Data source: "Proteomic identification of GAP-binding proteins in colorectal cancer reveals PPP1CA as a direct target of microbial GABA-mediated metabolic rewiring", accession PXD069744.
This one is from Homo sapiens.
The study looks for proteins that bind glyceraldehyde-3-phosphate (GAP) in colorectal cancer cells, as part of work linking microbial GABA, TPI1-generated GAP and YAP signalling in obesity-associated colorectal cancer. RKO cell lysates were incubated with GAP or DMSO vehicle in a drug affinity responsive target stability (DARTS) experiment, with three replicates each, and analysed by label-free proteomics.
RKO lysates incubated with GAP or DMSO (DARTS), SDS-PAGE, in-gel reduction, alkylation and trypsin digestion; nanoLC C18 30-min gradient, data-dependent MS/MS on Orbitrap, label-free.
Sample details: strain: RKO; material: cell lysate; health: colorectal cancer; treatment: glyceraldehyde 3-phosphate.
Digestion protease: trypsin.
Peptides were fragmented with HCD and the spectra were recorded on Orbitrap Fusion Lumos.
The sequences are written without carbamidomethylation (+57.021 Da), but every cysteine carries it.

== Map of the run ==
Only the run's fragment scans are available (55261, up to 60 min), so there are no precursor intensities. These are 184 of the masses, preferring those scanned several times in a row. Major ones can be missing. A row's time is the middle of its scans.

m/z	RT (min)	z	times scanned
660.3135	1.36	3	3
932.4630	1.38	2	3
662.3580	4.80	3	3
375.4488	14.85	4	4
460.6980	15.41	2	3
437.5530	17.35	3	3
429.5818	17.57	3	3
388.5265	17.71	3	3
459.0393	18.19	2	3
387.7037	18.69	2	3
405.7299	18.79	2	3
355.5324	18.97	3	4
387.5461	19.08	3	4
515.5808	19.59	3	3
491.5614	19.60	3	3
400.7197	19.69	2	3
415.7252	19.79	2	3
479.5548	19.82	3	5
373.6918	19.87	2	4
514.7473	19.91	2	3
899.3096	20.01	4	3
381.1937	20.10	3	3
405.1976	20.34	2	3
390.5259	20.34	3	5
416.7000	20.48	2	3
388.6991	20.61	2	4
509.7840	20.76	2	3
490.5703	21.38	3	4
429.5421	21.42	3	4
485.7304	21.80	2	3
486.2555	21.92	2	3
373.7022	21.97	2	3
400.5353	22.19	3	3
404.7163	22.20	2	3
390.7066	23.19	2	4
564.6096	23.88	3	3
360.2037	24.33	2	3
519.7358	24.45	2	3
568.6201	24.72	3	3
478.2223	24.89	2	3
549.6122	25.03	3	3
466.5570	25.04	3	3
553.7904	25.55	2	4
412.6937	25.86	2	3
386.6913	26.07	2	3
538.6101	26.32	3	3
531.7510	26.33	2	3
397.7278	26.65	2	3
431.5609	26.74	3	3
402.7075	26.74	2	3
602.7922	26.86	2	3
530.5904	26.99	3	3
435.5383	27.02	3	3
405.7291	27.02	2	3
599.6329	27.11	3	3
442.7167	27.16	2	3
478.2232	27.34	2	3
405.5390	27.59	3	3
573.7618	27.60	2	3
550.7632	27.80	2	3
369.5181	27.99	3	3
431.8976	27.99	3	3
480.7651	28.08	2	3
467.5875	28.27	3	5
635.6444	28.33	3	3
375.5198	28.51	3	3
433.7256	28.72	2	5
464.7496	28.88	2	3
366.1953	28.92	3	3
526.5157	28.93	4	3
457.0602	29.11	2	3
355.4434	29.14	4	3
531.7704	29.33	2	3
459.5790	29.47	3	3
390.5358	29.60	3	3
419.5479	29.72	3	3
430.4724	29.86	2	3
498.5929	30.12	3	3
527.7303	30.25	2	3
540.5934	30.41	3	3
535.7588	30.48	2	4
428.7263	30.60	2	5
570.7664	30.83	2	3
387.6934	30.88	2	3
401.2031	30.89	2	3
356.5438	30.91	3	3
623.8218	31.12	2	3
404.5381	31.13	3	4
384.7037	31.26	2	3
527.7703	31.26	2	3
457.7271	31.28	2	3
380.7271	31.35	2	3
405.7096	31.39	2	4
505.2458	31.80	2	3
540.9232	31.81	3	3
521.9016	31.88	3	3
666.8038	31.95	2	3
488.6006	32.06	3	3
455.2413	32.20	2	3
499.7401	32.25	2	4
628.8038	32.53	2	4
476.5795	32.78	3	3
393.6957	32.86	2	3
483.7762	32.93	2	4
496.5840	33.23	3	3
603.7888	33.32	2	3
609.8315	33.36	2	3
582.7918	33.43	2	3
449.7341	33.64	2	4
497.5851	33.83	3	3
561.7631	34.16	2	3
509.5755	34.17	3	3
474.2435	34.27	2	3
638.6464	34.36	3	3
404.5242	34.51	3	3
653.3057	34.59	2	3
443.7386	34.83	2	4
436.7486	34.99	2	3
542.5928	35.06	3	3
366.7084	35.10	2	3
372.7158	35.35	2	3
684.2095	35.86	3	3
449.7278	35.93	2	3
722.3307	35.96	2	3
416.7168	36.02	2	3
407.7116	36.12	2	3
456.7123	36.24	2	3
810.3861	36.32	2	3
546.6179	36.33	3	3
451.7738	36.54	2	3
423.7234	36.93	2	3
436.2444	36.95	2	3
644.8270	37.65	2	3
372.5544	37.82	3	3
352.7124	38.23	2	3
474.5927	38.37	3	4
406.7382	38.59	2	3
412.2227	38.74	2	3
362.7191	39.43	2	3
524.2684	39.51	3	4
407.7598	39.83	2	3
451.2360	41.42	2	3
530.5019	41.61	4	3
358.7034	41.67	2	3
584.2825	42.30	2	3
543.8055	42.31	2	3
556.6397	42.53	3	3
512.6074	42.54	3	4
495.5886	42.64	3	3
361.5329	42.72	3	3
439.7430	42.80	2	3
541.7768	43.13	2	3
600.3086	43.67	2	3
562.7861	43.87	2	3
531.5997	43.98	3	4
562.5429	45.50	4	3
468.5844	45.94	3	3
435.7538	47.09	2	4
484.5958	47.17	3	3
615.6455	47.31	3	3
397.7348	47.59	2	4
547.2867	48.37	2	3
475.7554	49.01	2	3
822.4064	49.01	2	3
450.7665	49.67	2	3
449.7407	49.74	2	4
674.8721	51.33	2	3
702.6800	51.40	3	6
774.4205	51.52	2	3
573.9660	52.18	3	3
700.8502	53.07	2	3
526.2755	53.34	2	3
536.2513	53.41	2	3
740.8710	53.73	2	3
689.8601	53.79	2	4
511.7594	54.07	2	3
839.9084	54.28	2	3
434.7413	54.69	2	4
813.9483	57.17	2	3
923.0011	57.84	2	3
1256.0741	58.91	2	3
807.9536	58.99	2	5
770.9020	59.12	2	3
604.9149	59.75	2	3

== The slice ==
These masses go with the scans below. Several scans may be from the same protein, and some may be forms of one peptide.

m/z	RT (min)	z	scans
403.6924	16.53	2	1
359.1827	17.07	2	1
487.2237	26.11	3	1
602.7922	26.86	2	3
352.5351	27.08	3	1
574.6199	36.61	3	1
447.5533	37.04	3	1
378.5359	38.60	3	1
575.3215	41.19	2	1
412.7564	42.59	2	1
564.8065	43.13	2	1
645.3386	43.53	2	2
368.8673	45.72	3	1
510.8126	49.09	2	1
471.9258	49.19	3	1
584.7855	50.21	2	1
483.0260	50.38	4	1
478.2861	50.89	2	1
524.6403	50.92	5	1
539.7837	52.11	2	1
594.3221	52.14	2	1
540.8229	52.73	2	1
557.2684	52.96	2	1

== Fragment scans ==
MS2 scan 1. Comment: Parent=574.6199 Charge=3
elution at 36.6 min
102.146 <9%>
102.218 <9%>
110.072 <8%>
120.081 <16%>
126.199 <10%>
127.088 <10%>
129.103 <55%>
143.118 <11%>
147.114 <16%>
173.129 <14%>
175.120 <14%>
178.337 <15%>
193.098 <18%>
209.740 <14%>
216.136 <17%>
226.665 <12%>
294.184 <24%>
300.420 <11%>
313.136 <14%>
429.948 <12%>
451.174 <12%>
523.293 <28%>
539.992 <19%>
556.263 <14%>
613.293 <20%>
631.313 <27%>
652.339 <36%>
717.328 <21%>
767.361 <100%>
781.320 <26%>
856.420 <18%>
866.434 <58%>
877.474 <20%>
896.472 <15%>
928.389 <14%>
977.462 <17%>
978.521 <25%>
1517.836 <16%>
Proposed sequence: SKTEQGPQVDETQFK [99%]
Protein: Aldehyde dehydrogenase, mitochondrial (ALDH2, P05091)
Fragment annotation:
| m/z | ion |
|---|---|
| 147.11 | y1 |
| 294.18 | y2 |
| 523.29 | y4 |
| 652.34 | y5 |
| 767.36 | y6 |
| 866.43 | y7 |
| 216.14 | b2 |
| 631.31 | b6 |
| 856.42 | b8 |
| 129.10 | y1-H2O |
| 977.46 | y8-NH3 |
| 613.29 | b6-H2O |
| 120.08 | immonium F |

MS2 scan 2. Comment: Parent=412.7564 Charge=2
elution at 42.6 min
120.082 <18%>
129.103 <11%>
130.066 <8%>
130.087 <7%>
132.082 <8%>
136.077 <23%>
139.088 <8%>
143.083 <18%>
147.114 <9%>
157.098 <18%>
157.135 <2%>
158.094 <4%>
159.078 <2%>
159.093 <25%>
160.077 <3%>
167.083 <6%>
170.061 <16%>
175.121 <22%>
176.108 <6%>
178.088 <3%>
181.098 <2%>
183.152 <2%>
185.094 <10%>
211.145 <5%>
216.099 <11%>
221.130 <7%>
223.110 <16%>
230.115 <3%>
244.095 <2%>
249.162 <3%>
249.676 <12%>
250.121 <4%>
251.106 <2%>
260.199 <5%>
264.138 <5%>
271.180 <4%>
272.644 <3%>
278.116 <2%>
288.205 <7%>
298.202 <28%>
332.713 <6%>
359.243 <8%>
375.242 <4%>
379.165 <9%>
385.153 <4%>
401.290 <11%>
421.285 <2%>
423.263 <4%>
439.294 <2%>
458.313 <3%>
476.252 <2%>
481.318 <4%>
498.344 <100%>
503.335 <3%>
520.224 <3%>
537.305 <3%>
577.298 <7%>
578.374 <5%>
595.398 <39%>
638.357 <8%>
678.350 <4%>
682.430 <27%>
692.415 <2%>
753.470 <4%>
Proposed sequence: AASPPLLR [99%]
Protein: Synaptic vesicle membrane protein VAT-1 homolog (VAT1, Q99536)
Fragment annotation:
| m/z | ion |
|---|---|
| 175.12 | y1 |
| 288.21 | y2 |
| 401.29 | y3 |
| 498.34 | y4 |
| 249.68 | y4^2+ |
| 595.40 | y5 |
| 298.20 | y5^2+ |
| 682.43 | y6 |
| 753.47 | y7 |
| 143.08 | b2 |
| 230.12 | b3 |
| 537.31 | b6 |
| 158.09 | y1-NH3 |
| 271.18 | y2-NH3 |
| 481.32 | y4-NH3 |
| 578.37 | y5-NH3 |
| 332.71 | y6-H2O^2+ |
| 157.10 | int(SP-CO) |
| 159.08 | int(AS) |
| 167.08 | int(SP-H2O) |
| 183.15 | int(PL-CO) |
| 185.09 | int(SP) |
| 211.15 | int(PL) |
| 421.29 | int(PPLL) |

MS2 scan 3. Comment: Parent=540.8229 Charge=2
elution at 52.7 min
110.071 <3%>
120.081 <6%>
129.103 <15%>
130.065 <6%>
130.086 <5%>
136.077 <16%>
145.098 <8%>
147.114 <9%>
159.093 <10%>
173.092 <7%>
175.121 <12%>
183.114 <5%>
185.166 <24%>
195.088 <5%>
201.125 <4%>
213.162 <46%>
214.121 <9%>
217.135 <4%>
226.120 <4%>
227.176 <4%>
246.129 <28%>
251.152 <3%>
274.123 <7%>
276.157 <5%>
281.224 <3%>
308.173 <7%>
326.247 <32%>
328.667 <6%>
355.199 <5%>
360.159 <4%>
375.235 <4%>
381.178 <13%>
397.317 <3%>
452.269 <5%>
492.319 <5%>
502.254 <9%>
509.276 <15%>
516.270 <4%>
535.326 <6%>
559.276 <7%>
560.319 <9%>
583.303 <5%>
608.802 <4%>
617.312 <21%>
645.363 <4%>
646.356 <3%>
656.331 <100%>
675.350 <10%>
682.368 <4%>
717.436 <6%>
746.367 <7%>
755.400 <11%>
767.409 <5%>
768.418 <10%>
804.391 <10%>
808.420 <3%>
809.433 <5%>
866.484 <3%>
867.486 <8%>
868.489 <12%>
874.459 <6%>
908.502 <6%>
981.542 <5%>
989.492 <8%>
Proposed sequence: VLLVPGPEKE [99%]
Protein: Synaptic vesicle membrane protein VAT-1 homolog (VAT1, Q99536)
Fragment annotation:
| m/z | ion |
|---|---|
| 276.16 | y2 |
| 502.25 | y4 |
| 559.28 | y5 |
| 656.33 | y6 |
| 328.67 | y6^2+ |
| 755.40 | y7 |
| 868.49 | y8 |
| 213.16 | b2 |
| 326.25 | b3 |
| 185.17 | a2 |
| 227.18 | int(LL) |
| 355.20 | int(PEK) |
| 381.18 | int(PGPE) |
| 509.28 | int(PGPEK) |

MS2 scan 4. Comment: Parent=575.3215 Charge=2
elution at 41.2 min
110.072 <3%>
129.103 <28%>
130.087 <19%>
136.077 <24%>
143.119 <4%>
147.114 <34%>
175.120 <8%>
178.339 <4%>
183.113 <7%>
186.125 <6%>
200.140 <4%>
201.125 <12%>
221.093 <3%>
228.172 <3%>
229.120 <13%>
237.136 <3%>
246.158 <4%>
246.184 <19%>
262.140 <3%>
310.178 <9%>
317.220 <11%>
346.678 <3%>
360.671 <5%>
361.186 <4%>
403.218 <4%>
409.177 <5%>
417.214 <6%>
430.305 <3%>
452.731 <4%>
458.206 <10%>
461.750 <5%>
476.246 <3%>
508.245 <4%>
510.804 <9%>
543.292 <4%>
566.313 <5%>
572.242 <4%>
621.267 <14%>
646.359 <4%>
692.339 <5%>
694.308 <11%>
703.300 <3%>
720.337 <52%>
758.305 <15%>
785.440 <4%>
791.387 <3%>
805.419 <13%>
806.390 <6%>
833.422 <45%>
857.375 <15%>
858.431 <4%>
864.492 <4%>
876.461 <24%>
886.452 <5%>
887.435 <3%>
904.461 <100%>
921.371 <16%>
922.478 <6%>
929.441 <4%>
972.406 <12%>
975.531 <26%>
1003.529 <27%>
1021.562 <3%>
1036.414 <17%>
Proposed sequence: ERGDYVLAVK [99%]
Protein: Filamin-B (FLNB, O75369)
Fragment annotation:
| m/z | ion |
|---|---|
| 147.11 | y1 |
| 246.18 | y2 |
| 317.22 | y3 |
| 430.31 | y4 |
| 864.49 | y8 |
| 510.80 | y9^2+ |
| 458.21 | b4 |
| 621.27 | b5 |
| 720.34 | b6 |
| 360.67 | b6^2+ |
| 833.42 | b7 |
| 417.21 | b7^2+ |
| 904.46 | b8 |
| 452.73 | b8^2+ |
| 1003.53 | b9 |
| 129.10 | y1-H2O |
| 130.09 | y1-NH3 |
| 228.17 | y2-H2O |
| 886.45 | b8-H2O |
| 887.44 | b8-NH3 |
| 692.34 | a6 |
| 876.46 | a8 |
| 975.53 | a9 |
| 566.31 | precursor-H2O^2+ |
| 136.08 | immonium Y |
Likely co-fragmented peptide: IDYGEYM(ox)DK (2+, m/z 575.25): b2 229.12, y2 262.14, y3 409.18, y4 572.24, y6 758.31, y7 921.37

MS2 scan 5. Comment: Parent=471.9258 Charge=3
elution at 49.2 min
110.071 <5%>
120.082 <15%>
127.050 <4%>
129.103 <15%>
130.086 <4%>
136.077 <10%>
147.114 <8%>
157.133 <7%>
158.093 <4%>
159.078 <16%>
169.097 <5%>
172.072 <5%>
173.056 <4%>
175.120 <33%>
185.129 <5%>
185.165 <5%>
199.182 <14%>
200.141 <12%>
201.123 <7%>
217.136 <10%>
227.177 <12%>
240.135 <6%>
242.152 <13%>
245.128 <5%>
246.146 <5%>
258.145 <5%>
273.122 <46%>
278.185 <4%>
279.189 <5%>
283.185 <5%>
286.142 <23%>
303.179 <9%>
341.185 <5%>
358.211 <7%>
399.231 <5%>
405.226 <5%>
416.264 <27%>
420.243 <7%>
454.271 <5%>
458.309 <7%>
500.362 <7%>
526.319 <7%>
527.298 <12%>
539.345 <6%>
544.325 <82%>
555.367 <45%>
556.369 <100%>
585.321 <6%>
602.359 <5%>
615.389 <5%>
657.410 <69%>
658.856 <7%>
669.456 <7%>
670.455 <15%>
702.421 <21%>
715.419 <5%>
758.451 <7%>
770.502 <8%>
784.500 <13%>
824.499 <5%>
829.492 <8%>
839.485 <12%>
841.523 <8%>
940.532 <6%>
Proposed sequence: PFGATTHSDLVLR [99%]
Protein: Diphthine methyl ester synthase (DPH5, Q9H2P9)
Fragment annotation:
| m/z | ion |
|---|---|
| 175.12 | y1 |
| 500.36 | y4 |
| 615.39 | y5 |
| 702.42 | y6 |
| 839.49 | y7 |
| 420.24 | y7^2+ |
| 940.53 | y8 |
| 585.32 | y11^2+ |
| 658.86 | y12^2+ |
| 245.13 | b2 |
| 158.09 | y1-NH3 |
| 217.14 | a2 |
| 110.07 | immonium H |
| 120.08 | immonium F |

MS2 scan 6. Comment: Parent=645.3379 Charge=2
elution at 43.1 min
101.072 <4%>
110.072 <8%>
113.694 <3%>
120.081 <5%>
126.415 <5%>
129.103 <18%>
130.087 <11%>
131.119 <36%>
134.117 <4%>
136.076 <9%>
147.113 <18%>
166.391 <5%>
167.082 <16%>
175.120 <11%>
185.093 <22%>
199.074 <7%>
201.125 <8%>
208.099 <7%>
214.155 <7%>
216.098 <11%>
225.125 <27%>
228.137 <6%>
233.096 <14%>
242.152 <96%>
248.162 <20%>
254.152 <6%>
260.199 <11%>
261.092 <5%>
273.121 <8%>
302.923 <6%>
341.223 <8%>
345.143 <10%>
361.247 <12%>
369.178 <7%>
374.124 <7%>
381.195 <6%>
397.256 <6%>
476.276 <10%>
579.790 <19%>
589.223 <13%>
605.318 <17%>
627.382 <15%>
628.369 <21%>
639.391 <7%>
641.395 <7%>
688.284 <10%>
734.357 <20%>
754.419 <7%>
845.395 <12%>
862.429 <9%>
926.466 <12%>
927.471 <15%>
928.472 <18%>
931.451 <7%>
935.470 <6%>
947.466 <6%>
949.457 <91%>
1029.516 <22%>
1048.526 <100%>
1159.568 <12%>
Proposed sequence: LQVSQQ(deam)EDITK [98%]
Protein: Inositol monophosphatase 1 (IMPA1, P29218)
Fragment annotation:
| m/z | ion |
|---|---|
| 147.11 | y1 |
| 248.16 | y2 |
| 361.25 | y3 |
| 476.28 | y4 |
| 605.32 | y5 |
| 734.36 | y6 |
| 862.43 | y7 |
| 949.46 | y8 |
| 1048.53 | y9 |
| 242.15 | b2 |
| 341.22 | b3 |
| 129.10 | y1-H2O |
| 130.09 | y1-NH3 |
| 845.40 | y7-NH3 |
| 931.45 | y8-H2O |
| 1159.57 | y10-NH3 |
| 579.79 | y10-H2O^2+ |
| 225.13 | b2-NH3 |
| 214.16 | a2 |
| 216.10 | int(SQ) |
| 228.14 | int(QV) |
| 345.14 | int(SQQ(deam)) |
| 374.12 | int(Q(deam)ED) |
| 101.07 | immonium Q |

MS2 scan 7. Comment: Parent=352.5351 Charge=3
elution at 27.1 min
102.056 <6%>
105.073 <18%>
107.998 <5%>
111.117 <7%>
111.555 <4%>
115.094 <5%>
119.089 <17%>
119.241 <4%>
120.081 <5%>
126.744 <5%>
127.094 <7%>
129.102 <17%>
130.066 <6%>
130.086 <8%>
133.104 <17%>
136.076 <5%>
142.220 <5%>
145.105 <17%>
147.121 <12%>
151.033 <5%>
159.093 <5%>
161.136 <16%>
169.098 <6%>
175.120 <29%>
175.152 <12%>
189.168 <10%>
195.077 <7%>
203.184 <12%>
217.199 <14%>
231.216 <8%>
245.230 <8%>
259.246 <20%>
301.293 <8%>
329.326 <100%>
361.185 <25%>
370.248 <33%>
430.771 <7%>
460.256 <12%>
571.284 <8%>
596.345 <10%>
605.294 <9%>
Proposed sequence: KGLAPEVADR [90%]
Protein: Histidine--tRNA ligase, cytoplasmic (HARS1, P12081) (or a close relative)
Fragment annotation:
| m/z | ion |
|---|---|
| 175.12 | y1 |
| 361.19 | y3 |
| 460.26 | y4 |
| 370.25 | b4 |
| 596.35 | b6 |
| 571.28 | y5-H2O |
| 169.10 | b2-NH3 |
| 102.06 | immonium E |

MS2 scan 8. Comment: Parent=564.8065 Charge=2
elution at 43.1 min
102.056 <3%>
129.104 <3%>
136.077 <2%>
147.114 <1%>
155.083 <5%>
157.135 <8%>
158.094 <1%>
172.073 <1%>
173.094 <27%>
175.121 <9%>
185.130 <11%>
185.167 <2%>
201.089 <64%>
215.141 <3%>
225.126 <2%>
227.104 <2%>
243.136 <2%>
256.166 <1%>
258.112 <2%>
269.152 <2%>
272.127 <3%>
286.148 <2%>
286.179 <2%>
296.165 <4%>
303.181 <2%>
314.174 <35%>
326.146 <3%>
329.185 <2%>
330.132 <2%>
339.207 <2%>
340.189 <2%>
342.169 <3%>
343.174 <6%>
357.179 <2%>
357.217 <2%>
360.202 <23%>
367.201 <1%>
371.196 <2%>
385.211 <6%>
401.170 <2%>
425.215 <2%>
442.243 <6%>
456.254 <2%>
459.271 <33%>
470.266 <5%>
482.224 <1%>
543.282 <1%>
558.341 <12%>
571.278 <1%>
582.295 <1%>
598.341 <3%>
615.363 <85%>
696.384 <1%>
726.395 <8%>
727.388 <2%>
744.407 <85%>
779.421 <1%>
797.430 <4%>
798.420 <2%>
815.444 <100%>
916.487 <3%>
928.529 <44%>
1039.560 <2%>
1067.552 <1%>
Proposed sequence: AQ(deam)LEQGGVGIR [40%]
Protein: Coiled-coil and C2 domain-containing protein 1A (CC2D1A, Q6P1N0), if the peptide is right
Fragment annotation:
| m/z | ion |
|---|---|
| 175.12 | y1 |
| 558.34 | y6 |
| 815.44 | y8 |
| 928.53 | y9 |
| 201.09 | b2 |
| 314.17 | b3 |
| 571.28 | b5 |
| 158.09 | y1-NH3 |
| 797.43 | y8-H2O |
| 798.42 | y8-NH3 |
| 456.25 | y9-NH3^2+ |
| 1039.56 | y10-H2O |
| 296.17 | b3-H2O |
| 173.09 | a2 |
| 286.18 | a3 |
| 543.28 | a5 |
| 215.14 | int(Q(deam)L-CO) |
| 243.14 | int(Q(deam)L) |
| 258.11 | int(EQ) |
| 371.20 | int(LEQ) |
| 102.06 | immonium E |

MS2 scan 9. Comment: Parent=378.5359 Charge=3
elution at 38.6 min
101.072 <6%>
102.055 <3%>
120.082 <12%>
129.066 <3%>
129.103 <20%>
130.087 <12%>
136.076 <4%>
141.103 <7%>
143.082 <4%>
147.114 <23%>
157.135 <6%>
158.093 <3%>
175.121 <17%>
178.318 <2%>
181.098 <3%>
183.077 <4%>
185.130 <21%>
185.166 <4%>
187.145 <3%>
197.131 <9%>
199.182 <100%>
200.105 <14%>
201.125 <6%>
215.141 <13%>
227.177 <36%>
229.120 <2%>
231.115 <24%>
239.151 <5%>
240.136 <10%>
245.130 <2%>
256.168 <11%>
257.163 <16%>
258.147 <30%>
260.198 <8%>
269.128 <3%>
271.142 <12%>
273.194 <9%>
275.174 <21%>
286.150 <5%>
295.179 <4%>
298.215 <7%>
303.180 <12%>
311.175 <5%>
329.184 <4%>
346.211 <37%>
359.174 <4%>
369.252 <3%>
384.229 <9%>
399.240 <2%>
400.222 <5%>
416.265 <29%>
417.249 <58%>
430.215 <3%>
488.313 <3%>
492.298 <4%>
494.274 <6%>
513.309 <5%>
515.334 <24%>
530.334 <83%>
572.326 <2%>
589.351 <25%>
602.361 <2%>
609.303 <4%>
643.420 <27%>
Proposed sequence: TVVAGSSDAAQK [90%]
Protein: Putative hydrolase DDAH2 (DDAH2, O95865)
Fragment annotation:
| m/z | ion |
|---|---|
| 147.11 | y1 |
| 275.17 | y2 |
| 346.21 | y3 |
| 417.25 | y4 |
| 201.13 | b2 |
| 129.10 | y1-H2O |
| 130.09 | y1-NH3 |
| 257.16 | y2-H2O |
| 258.15 | y2-NH3 |
| 329.18 | y3-NH3 |
| 399.24 | y4-H2O |
| 400.22 | y4-NH3 |
| 271.14 | int(AAQ) |
| 101.07 | immonium Q |

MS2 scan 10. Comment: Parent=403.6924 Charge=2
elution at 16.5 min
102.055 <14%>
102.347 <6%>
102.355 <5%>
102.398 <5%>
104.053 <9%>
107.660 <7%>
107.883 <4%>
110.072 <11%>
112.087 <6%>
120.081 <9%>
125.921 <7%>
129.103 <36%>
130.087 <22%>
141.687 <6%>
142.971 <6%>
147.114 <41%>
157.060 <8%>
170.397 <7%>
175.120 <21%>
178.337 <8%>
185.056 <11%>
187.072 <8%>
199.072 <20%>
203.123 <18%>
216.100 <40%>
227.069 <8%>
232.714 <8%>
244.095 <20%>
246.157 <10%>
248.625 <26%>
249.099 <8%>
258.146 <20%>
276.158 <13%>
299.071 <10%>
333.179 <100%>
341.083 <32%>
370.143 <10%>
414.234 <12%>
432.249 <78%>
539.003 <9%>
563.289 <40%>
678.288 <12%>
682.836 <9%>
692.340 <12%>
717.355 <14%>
Proposed sequence: NEMVGEK [99%]
Protein: Histidine--tRNA ligase, cytoplasmic (HARS1, P12081)
Fragment annotation:
| m/z | ion |
|---|---|
| 147.11 | y1 |
| 276.16 | y2 |
| 333.18 | y3 |
| 432.25 | y4 |
| 563.29 | y5 |
| 692.34 | y6 |
| 244.10 | b2 |
| 129.10 | y1-H2O |
| 130.09 | y1-NH3 |
| 258.15 | y2-H2O |
| 414.23 | y4-H2O |
| 227.07 | b2-NH3 |
| 216.10 | a2 |
| 187.07 | int(GE) |
| 102.06 | immonium E |
| 104.05 | immonium M |

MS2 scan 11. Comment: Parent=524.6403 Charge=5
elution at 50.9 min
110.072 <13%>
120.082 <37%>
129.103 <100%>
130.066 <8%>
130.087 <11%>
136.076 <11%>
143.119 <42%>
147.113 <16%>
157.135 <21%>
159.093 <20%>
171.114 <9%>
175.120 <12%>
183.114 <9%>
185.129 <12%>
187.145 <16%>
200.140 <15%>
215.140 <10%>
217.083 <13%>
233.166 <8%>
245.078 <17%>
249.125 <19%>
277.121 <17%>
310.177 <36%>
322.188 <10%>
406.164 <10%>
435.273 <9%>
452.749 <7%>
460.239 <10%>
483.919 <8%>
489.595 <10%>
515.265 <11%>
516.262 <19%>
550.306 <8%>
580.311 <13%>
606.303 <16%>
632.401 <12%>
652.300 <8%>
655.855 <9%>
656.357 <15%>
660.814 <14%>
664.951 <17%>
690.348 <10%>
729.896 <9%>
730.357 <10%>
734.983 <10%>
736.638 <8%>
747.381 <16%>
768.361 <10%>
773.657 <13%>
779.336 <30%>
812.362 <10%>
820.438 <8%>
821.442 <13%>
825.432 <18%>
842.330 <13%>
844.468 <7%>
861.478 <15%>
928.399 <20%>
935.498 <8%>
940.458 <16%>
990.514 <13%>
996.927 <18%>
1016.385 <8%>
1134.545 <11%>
Proposed sequence: IAVDEVHCCSQWGHDFRPDYK [99%]
Protein: ATP-dependent DNA helicase Q1 (RECQL, P46063)
Fragment annotation:
| m/z | ion |
|---|---|
| 147.11 | y1 |
| 310.18 | y2 |
| 825.43 | y6 |
| 940.46 | y7 |
| 1134.55 | y9 |
| 660.81 | y10^2+ |
| 768.36 | y12^2+ |
| 928.40 | y14^2+ |
| 996.93 | y15^2+ |
| 664.95 | y15^3+ |
| 779.34 | y18^3+ |
| 812.36 | y19^3+ |
| 185.13 | b2 |
| 129.10 | y1-H2O |
| 130.09 | y1-NH3 |
| 652.30 | y10-NH3^2+ |
| 157.14 | a2 |
| 516.26 | int(DFRP) |
| 110.07 | immonium H |
| 120.08 | immonium F |
| 136.08 | immonium Y |
| 159.09 | immonium W |

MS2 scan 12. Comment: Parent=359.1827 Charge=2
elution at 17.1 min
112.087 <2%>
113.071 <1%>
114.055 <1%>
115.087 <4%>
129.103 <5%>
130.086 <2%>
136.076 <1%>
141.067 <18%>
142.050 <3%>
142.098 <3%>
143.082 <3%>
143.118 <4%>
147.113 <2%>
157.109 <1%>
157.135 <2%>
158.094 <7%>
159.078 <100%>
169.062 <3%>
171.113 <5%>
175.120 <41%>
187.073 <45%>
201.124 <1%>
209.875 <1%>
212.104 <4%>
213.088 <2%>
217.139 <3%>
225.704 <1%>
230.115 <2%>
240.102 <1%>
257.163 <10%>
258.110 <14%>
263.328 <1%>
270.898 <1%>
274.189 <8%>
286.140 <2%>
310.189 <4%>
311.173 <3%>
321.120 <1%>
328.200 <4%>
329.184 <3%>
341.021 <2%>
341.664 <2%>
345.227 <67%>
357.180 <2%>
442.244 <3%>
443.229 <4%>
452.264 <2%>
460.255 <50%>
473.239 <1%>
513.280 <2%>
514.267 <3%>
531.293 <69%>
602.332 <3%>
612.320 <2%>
Proposed sequence: DAADAVR [99%]
Protein: Serine/arginine-rich splicing factor 3 (SRSF3, P84103)
Fragment annotation:
| m/z | ion |
|---|---|
| 175.12 | y1 |
| 274.19 | y2 |
| 345.23 | y3 |
| 460.26 | y4 |
| 531.29 | y5 |
| 602.33 | y6 |
| 187.07 | b2 |
| 258.11 | b3 |
| 157.11 | y1-H2O |
| 158.09 | y1-NH3 |
| 257.16 | y2-NH3 |
| 328.20 | y3-NH3 |
| 442.24 | y4-H2O |
| 443.23 | y4-NH3 |
| 513.28 | y5-H2O |
| 514.27 | y5-NH3 |
| 169.06 | b2-H2O |
| 240.10 | b3-H2O |
| 159.08 | a2 |
| 230.12 | a3 |
| 115.09 | int(AA-CO) |
| 143.08 | int(AA) |
| 143.12 | int(AV-CO) |
| 171.11 | int(AV) |
| 286.14 | int(DAV) |
| 357.18 | int(ADAV) |
| 112.09 | immonium R-NH3 |

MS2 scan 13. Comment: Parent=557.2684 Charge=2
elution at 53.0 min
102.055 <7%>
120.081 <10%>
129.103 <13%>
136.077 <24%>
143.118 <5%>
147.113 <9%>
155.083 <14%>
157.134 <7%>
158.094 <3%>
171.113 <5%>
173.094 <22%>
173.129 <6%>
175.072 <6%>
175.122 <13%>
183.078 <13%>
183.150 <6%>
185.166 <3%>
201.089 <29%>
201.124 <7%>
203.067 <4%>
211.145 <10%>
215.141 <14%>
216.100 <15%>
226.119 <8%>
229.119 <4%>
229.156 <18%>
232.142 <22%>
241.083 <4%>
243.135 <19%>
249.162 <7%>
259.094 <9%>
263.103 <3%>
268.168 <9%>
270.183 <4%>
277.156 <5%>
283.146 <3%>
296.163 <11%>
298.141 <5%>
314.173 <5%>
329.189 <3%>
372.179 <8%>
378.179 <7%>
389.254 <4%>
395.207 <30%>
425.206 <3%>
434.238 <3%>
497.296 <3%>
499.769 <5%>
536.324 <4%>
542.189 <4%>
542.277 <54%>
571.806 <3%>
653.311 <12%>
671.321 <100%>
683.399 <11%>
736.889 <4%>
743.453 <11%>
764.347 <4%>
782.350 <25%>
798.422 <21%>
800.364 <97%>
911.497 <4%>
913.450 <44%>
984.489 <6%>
Proposed sequence: EALEEFYGR [99%]
Protein: Diphthine methyl ester synthase (DPH5, Q9H2P9)
Fragment annotation:
| m/z | ion |
|---|---|
| 175.12 | y1 |
| 232.14 | y2 |
| 395.21 | y3 |
| 542.28 | y4 |
| 671.32 | y5 |
| 800.36 | y6 |
| 913.45 | y7 |
| 984.49 | y8 |
| 201.09 | b2 |
| 314.17 | b3 |
| 158.09 | y1-NH3 |
| 378.18 | y3-NH3 |
| 653.31 | y5-H2O |
| 782.35 | y6-H2O |
| 183.08 | b2-H2O |
| 296.16 | b3-H2O |
| 425.21 | b4-H2O |
| 102.06 | a1 |
| 173.09 | a2 |
| 215.14 | int(LE-CO) |
| 241.08 | int(EE-H2O) |
| 243.14 | int(LE) |
| 259.09 | int(EE) |
| 372.18 | int(LEE) |
| 120.08 | immonium F |
| 136.08 | immonium Y |

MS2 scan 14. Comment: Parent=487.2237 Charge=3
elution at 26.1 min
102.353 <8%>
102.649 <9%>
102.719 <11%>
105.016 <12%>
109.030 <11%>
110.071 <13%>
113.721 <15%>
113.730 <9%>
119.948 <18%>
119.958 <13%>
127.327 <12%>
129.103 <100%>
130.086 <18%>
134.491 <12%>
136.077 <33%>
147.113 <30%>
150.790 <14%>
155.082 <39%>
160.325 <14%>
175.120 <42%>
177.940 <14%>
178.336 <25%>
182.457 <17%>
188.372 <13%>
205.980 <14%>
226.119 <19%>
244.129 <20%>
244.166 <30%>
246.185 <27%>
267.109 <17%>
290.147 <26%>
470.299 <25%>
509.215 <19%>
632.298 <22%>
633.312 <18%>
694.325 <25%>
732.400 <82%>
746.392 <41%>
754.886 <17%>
Proposed sequence: no reliable match

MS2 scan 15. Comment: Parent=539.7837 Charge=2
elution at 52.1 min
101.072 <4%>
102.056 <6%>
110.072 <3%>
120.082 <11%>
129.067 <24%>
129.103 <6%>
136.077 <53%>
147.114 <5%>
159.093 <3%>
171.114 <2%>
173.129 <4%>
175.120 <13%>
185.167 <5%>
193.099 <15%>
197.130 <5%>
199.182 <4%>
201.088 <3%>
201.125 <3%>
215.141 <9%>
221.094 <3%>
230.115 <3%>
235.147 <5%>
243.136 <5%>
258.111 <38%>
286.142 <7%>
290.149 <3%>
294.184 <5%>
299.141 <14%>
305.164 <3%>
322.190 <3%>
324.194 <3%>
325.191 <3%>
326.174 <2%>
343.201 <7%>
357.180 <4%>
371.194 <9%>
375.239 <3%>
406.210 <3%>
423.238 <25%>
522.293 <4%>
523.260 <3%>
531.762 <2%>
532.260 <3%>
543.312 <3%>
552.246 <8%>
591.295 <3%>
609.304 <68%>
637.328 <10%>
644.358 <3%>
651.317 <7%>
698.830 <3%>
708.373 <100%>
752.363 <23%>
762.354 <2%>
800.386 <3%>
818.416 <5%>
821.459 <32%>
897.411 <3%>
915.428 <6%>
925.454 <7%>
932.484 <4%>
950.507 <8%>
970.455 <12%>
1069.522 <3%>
Proposed sequence: GAEIVADTFR [99%]
Protein: Putative hydrolase DDAH2 (DDAH2, O95865)
Fragment annotation:
| m/z | ion |
|---|---|
| 175.12 | y1 |
| 322.19 | y2 |
| 423.24 | y3 |
| 609.30 | y5 |
| 708.37 | y6 |
| 821.46 | y7 |
| 950.51 | y8 |
| 129.07 | b2 |
| 258.11 | b3 |
| 371.19 | b4 |
| 305.16 | y2-NH3 |
| 406.21 | y3-NH3 |
| 591.30 | y5-H2O |
| 932.48 | y8-H2O |
| 101.07 | a2 |
| 230.12 | a3 |
| 343.20 | a4 |
| 171.11 | int(VA) |
| 201.09 | int(AE) |
| 215.14 | int(EI-CO) |
| 243.14 | int(EI) |
| 286.14 | int(VAD) |
| 102.06 | immonium E |
| 120.08 | immonium F |

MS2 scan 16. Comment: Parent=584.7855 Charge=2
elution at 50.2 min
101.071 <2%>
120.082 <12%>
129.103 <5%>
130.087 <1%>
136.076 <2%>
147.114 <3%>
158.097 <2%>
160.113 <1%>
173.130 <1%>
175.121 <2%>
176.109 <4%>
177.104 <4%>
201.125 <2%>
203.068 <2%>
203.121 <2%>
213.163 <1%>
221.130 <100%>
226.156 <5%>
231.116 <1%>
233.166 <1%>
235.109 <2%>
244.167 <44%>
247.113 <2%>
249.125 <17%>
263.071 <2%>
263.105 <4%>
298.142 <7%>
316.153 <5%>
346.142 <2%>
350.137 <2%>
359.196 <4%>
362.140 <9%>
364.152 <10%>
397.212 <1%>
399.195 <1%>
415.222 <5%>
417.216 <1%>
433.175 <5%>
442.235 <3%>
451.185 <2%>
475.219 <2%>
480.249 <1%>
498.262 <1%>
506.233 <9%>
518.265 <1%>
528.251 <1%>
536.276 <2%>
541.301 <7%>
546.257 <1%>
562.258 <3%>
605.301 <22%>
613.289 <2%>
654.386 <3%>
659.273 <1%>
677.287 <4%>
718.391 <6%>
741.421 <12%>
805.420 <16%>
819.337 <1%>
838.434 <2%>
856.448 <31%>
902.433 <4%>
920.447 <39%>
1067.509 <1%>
Proposed sequence: TFDSIVM(ox)DPK [99%]
Protein: Protein disulfide-isomerase A4 (PDIA4, P13667)
Fragment annotation:
| m/z | ion |
|---|---|
| 147.11 | y1 |
| 244.17 | y2 |
| 359.20 | y3 |
| 506.23 | y4 |
| 605.30 | y5 |
| 718.39 | y6 |
| 805.42 | y7 |
| 920.45 | y8 |
| 1067.51 | y9 |
| 249.13 | b2 |
| 364.15 | b3 |
| 451.19 | b4 |
| 129.10 | y1-H2O |
| 130.09 | y1-NH3 |
| 226.16 | y2-H2O |
| 442.24 | y4-CH4SO |
| 541.30 | y5-CH4SO |
| 654.39 | y6-CH4SO |
| 741.42 | y7-CH4SO |
| 856.45 | y8-CH4SO |
| 902.43 | y8-H2O |
| 231.12 | b2-H2O |
| 346.14 | b3-H2O |
| 433.18 | b4-H2O |
| 546.26 | b5-H2O |
| 221.13 | a2 |
| 173.13 | int(SI-CO) |
| 201.13 | int(SI) |
| 203.07 | int(DS) |
| 213.16 | int(IV) |
| 235.11 | int(FD-CO) |
| 247.11 | int(VM(ox)) |
| 263.07 | int(M(ox)D) |
| 263.11 | int(FD) |
| 298.14 | int(DSI-H2O) |
| 316.15 | int(DSI) |
| 350.14 | int(FDS) |
| 362.14 | int(VM(ox)D) |
| 415.22 | int(DSIV) |
| 120.08 | immonium F |

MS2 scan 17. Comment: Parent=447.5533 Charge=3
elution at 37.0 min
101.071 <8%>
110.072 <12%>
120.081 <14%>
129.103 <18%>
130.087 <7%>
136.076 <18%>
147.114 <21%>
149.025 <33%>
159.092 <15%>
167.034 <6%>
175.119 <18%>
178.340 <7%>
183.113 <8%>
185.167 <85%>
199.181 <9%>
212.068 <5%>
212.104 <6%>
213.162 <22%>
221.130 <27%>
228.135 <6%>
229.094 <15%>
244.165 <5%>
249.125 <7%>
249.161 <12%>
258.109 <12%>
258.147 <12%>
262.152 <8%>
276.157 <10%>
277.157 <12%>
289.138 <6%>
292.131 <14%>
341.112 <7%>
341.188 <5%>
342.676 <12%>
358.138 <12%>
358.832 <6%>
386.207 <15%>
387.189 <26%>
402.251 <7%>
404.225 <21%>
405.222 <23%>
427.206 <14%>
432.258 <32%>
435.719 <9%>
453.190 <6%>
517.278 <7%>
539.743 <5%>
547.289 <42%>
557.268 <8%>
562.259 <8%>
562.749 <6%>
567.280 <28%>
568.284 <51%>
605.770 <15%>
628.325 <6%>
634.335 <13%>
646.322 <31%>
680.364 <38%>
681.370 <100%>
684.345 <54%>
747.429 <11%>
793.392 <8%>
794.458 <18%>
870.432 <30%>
Proposed sequence: INNEWHDAVSR [99%]
Protein: Aldehyde dehydrogenase, mitochondrial (ALDH2, P05091)
Fragment annotation:
| m/z | ion |
|---|---|
| 175.12 | y1 |
| 262.15 | y2 |
| 432.26 | y4 |
| 547.29 | y5 |
| 684.35 | y6 |
| 342.68 | y6^2+ |
| 870.43 | y7 |
| 435.72 | y7^2+ |
| 228.14 | b2 |
| 427.21 | y7-NH3^2+ |
| 605.77 | y10-NH3^2+ |
| 258.15 | int(AVS) |
| 358.14 | int(NNE) |
| 453.19 | int(EWH) |
| 110.07 | immonium H |
| 159.09 | immonium W |

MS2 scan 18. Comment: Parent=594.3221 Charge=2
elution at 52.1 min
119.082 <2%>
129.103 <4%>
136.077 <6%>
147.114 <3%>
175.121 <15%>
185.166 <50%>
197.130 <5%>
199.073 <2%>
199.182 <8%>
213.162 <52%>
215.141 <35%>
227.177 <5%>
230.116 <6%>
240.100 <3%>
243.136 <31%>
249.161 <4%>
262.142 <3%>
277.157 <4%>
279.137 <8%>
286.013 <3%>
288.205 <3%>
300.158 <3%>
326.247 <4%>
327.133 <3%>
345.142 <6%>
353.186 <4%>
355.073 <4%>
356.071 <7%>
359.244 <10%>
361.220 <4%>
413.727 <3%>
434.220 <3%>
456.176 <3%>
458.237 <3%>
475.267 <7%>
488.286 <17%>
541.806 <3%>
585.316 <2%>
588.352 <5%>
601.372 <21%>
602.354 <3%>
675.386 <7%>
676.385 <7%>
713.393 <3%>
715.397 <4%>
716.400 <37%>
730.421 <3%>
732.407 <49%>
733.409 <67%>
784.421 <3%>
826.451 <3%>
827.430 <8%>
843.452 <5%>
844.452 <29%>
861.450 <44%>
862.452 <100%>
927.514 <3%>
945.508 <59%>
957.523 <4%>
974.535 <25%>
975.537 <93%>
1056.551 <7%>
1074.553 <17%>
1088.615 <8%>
Proposed sequence: IETQDIQ(deam)ALR [99%]
Protein: NAD-dependent malic enzyme, mitochondrial (ME2, P23368)
Fragment annotation:
| m/z | ion |
|---|---|
| 175.12 | y1 |
| 288.21 | y2 |
| 359.24 | y3 |
| 488.29 | y4 |
| 601.37 | y5 |
| 716.40 | y6 |
| 844.45 | y7 |
| 945.51 | y8 |
| 1074.55 | y9 |
| 243.14 | b2 |
| 826.45 | y7-H2O |
| 827.43 | y7-NH3 |
| 413.73 | y7-H2O^2+ |
| 1056.55 | y9-H2O |
| 215.14 | a2 |
| 585.32 | precursor-H2O^2+ |
| 327.13 | int(TQD-H2O) |
| 345.14 | int(TQD) |

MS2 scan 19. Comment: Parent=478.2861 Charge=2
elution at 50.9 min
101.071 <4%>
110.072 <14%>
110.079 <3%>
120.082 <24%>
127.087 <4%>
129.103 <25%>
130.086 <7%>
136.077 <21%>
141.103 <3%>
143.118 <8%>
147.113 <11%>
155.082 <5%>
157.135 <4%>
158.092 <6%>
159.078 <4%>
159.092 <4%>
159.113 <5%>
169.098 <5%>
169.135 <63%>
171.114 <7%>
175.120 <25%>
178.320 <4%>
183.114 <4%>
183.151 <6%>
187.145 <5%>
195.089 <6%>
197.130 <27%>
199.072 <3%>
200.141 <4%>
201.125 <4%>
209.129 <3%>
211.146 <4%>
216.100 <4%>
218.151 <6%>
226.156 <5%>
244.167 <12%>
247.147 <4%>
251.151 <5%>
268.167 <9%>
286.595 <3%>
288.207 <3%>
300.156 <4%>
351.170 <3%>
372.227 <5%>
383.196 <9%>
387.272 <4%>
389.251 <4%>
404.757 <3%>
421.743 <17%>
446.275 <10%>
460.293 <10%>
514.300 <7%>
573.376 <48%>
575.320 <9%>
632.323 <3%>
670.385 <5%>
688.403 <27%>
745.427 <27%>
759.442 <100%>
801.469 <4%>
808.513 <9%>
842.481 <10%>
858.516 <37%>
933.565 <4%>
Proposed sequence: LPGLQ(deam)ATVR [99%]
Protein: Nuclear pore complex protein Nup205 (NUP205, Q92621)
Fragment annotation:
| m/z | ion |
|---|---|
| 175.12 | y1 |
| 446.28 | y4 |
| 575.32 | y5 |
| 688.40 | y6 |
| 745.43 | y7 |
| 842.48 | y8 |
| 421.74 | y8^2+ |
| 211.15 | b2 |
| 268.17 | b3 |
| 158.09 | y1-NH3 |
| 183.15 | a2 |
| 300.16 | int(GLQ(deam)) |

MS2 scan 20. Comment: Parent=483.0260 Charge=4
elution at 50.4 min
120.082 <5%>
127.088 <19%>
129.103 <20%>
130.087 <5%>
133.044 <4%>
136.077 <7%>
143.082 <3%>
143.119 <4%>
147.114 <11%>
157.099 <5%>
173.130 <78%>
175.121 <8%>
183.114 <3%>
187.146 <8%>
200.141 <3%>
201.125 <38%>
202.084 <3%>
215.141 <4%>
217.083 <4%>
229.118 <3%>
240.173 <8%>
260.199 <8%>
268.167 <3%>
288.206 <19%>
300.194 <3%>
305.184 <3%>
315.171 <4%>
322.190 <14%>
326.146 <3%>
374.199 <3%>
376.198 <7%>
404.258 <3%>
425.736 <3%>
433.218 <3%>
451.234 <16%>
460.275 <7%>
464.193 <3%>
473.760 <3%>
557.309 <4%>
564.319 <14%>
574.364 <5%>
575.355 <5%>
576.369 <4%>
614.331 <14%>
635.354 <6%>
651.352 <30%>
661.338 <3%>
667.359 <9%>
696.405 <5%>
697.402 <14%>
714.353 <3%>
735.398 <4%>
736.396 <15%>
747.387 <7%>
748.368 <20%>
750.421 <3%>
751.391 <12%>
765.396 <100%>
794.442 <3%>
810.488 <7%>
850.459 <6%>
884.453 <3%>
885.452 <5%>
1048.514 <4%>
Proposed sequence: AAAKPNNLSLVVHGPGDLR [90%]
Protein: Sorbitol dehydrogenase (SORD, Q00796)
Fragment annotation:
| m/z | ion |
|---|---|
| 175.12 | y1 |
| 288.21 | y2 |
| 557.31 | y5 |
| 614.33 | y6 |
| 751.39 | y7 |
| 376.20 | y7^2+ |
| 850.46 | y8 |
| 425.74 | y8^2+ |
| 794.44 | y15^2+ |
| 143.08 | b2 |
| 667.36 | b7 |

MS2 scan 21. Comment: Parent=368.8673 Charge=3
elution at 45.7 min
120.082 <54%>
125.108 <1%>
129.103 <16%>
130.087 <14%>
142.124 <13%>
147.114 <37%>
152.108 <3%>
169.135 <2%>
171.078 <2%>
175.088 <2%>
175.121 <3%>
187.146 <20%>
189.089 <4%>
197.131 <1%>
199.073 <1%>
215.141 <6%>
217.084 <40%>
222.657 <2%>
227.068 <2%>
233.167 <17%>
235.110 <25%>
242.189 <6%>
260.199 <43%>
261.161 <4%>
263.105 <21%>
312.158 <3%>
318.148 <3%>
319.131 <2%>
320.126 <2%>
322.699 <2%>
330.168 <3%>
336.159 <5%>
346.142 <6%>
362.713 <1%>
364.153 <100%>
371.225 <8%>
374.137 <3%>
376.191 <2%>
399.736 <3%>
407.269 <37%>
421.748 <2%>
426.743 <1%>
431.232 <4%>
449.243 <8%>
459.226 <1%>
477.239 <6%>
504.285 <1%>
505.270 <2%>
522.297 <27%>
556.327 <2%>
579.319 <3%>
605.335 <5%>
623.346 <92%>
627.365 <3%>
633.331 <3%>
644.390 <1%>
Proposed sequence: DFTPAELRR [99%]
Protein: Membrane-associated progesterone receptor component 1 (PGRMC1, O00264)
Fragment annotation:
| m/z | ion |
|---|---|
| 175.12 | y1 |
| 222.66 | y3^2+ |
| 644.39 | y5 |
| 322.70 | y5^2+ |
| 371.23 | y6^2+ |
| 421.75 | y7^2+ |
| 263.11 | b2 |
| 364.15 | b3 |
| 556.33 | y4-NH3 |
| 627.37 | y5-NH3 |
| 362.71 | y6-NH3^2+ |
| 346.14 | b3-H2O |
| 235.11 | a2 |
| 336.16 | a3 |
| 120.08 | immonium F |

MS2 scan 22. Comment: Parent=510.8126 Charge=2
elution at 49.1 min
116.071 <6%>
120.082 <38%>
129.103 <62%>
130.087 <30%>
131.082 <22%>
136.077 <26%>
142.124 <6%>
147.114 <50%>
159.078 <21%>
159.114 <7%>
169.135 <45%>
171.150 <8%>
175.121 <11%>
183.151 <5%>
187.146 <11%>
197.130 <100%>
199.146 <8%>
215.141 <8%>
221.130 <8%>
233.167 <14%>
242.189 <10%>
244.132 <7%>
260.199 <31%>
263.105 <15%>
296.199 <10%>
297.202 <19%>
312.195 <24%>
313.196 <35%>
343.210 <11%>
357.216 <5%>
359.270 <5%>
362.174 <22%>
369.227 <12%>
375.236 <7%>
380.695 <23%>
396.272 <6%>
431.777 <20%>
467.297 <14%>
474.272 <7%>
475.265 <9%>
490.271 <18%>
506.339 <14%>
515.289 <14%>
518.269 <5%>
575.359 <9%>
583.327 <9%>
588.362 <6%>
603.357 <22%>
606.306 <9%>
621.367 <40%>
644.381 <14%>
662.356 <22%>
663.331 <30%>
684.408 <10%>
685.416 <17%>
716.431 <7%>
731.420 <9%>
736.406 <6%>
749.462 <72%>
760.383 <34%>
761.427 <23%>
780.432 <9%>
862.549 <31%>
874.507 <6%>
Proposed sequence: SAIKDFVLK [99%]
Protein: Protein disulfide-isomerase A4 (PDIA4, P13667)
Fragment annotation:
| m/z | ion |
|---|---|
| 147.11 | y1 |
| 260.20 | y2 |
| 359.27 | y3 |
| 506.34 | y4 |
| 621.37 | y5 |
| 749.46 | y6 |
| 375.24 | y6^2+ |
| 862.55 | y7 |
| 431.78 | y7^2+ |
| 467.30 | y8^2+ |
| 159.08 | b2 |
| 515.29 | b5 |
| 662.36 | b6 |
| 761.43 | b7 |
| 874.51 | b8 |
| 129.10 | y1-H2O |
| 130.09 | y1-NH3 |
| 242.19 | y2-H2O |
| 603.36 | y5-H2O |
| 131.08 | a2 |
| 357.22 | int(IKD) |
| 362.17 | int(DFV) |
| 490.27 | int(KDFV) |
| 120.08 | immonium F |

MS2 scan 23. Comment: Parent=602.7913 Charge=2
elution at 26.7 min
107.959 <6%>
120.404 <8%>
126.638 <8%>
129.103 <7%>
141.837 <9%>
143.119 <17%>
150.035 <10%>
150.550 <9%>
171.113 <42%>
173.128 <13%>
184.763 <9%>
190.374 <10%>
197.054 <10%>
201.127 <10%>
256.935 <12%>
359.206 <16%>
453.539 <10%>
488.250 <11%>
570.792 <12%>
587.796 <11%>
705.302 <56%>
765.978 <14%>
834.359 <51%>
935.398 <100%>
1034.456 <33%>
Proposed sequence: VAVTEGCQ(deam)PSR [99%]
Protein: Filamin-B (FLNB, O75369)
Fragment annotation:
| m/z | ion |
|---|---|
| 359.21 | y3 |
| 488.25 | y4 |
| 705.30 | y6 |
| 935.40 | y8 |
| 1034.46 | y9 |
| 171.11 | b2 |
| 143.12 | a2 |

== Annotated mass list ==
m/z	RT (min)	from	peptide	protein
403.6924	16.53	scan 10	NEMVGEK	HARS1
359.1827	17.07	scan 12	DAADAVR	SRSF3
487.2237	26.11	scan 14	no label	-
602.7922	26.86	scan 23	VAVTEGCQ(deam)PSR	FLNB
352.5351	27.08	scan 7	KGLAPEVADR	HARS1 (or a close relative)
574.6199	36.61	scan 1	SKTEQGPQVDETQFK	ALDH2
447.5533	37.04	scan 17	INNEWHDAVSR	ALDH2
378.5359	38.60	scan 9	TVVAGSSDAAQK	DDAH2
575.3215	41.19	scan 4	ERGDYVLAVK	FLNB
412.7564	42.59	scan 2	AASPPLLR	VAT1
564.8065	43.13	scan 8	AQ(deam)LEQGGVGIR (only a guess)	CC2D1A, if the peptide is right
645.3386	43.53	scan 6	LQVSQQ(deam)EDITK	IMPA1
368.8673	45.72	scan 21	DFTPAELRR	PGRMC1
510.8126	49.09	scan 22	SAIKDFVLK	PDIA4
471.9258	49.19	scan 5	PFGATTHSDLVLR	DPH5
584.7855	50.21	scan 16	TFDSIVM(ox)DPK	PDIA4
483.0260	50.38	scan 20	AAAKPNNLSLVVHGPGDLR	SORD
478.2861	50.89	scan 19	LPGLQ(deam)ATVR	NUP205
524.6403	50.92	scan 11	IAVDEVHCCSQWGHDFRPDYK	RECQL
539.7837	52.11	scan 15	GAEIVADTFR	DDAH2
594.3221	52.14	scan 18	IETQDIQ(deam)ALR	ME2
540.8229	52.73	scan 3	VLLVPGPEKE	VAT1
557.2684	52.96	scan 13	EALEEFYGR	DPH5

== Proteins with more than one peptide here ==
- Scans 1 and 17: 2 peptides of Aldehyde dehydrogenase, mitochondrial (ALDH2, P05091). These scans cover residues 41-51 and 354-368 of its 517 residues.
- Scans 2 and 3: 2 peptides of Synaptic vesicle membrane protein VAT-1 homolog (VAT1, Q99536). These scans cover residues 42-49 and 383-392 of its 393 residues.
- Scans 4 and 23: 2 peptides of Filamin-B (FLNB, O75369). These scans cover residues 1320-1330 and 2577-2586 of its 2602 residues.
- Scans 5 and 13: 2 peptides of Diphthine methyl ester synthase (DPH5, Q9H2P9). These scans cover residues 43-51 and 85-97 of its 285 residues.
- Scans 7 and 10: 2 peptides of Histidine--tRNA ligase, cytoplasmic (HARS1, P12081). These scans cover residues 251-266 of its 509 residues. 1 of the peptides could also come from a close relative.
- Scans 9 and 15: 2 peptides of Putative hydrolase DDAH2 (DDAH2, O95865). These scans cover residues 148-157 and 183-194 of its 285 residues.
- Scans 16 and 22: 2 peptides of Protein disulfide-isomerase A4 (PDIA4, P13667). These scans cover residues 383-391 and 534-543 of its 645 residues.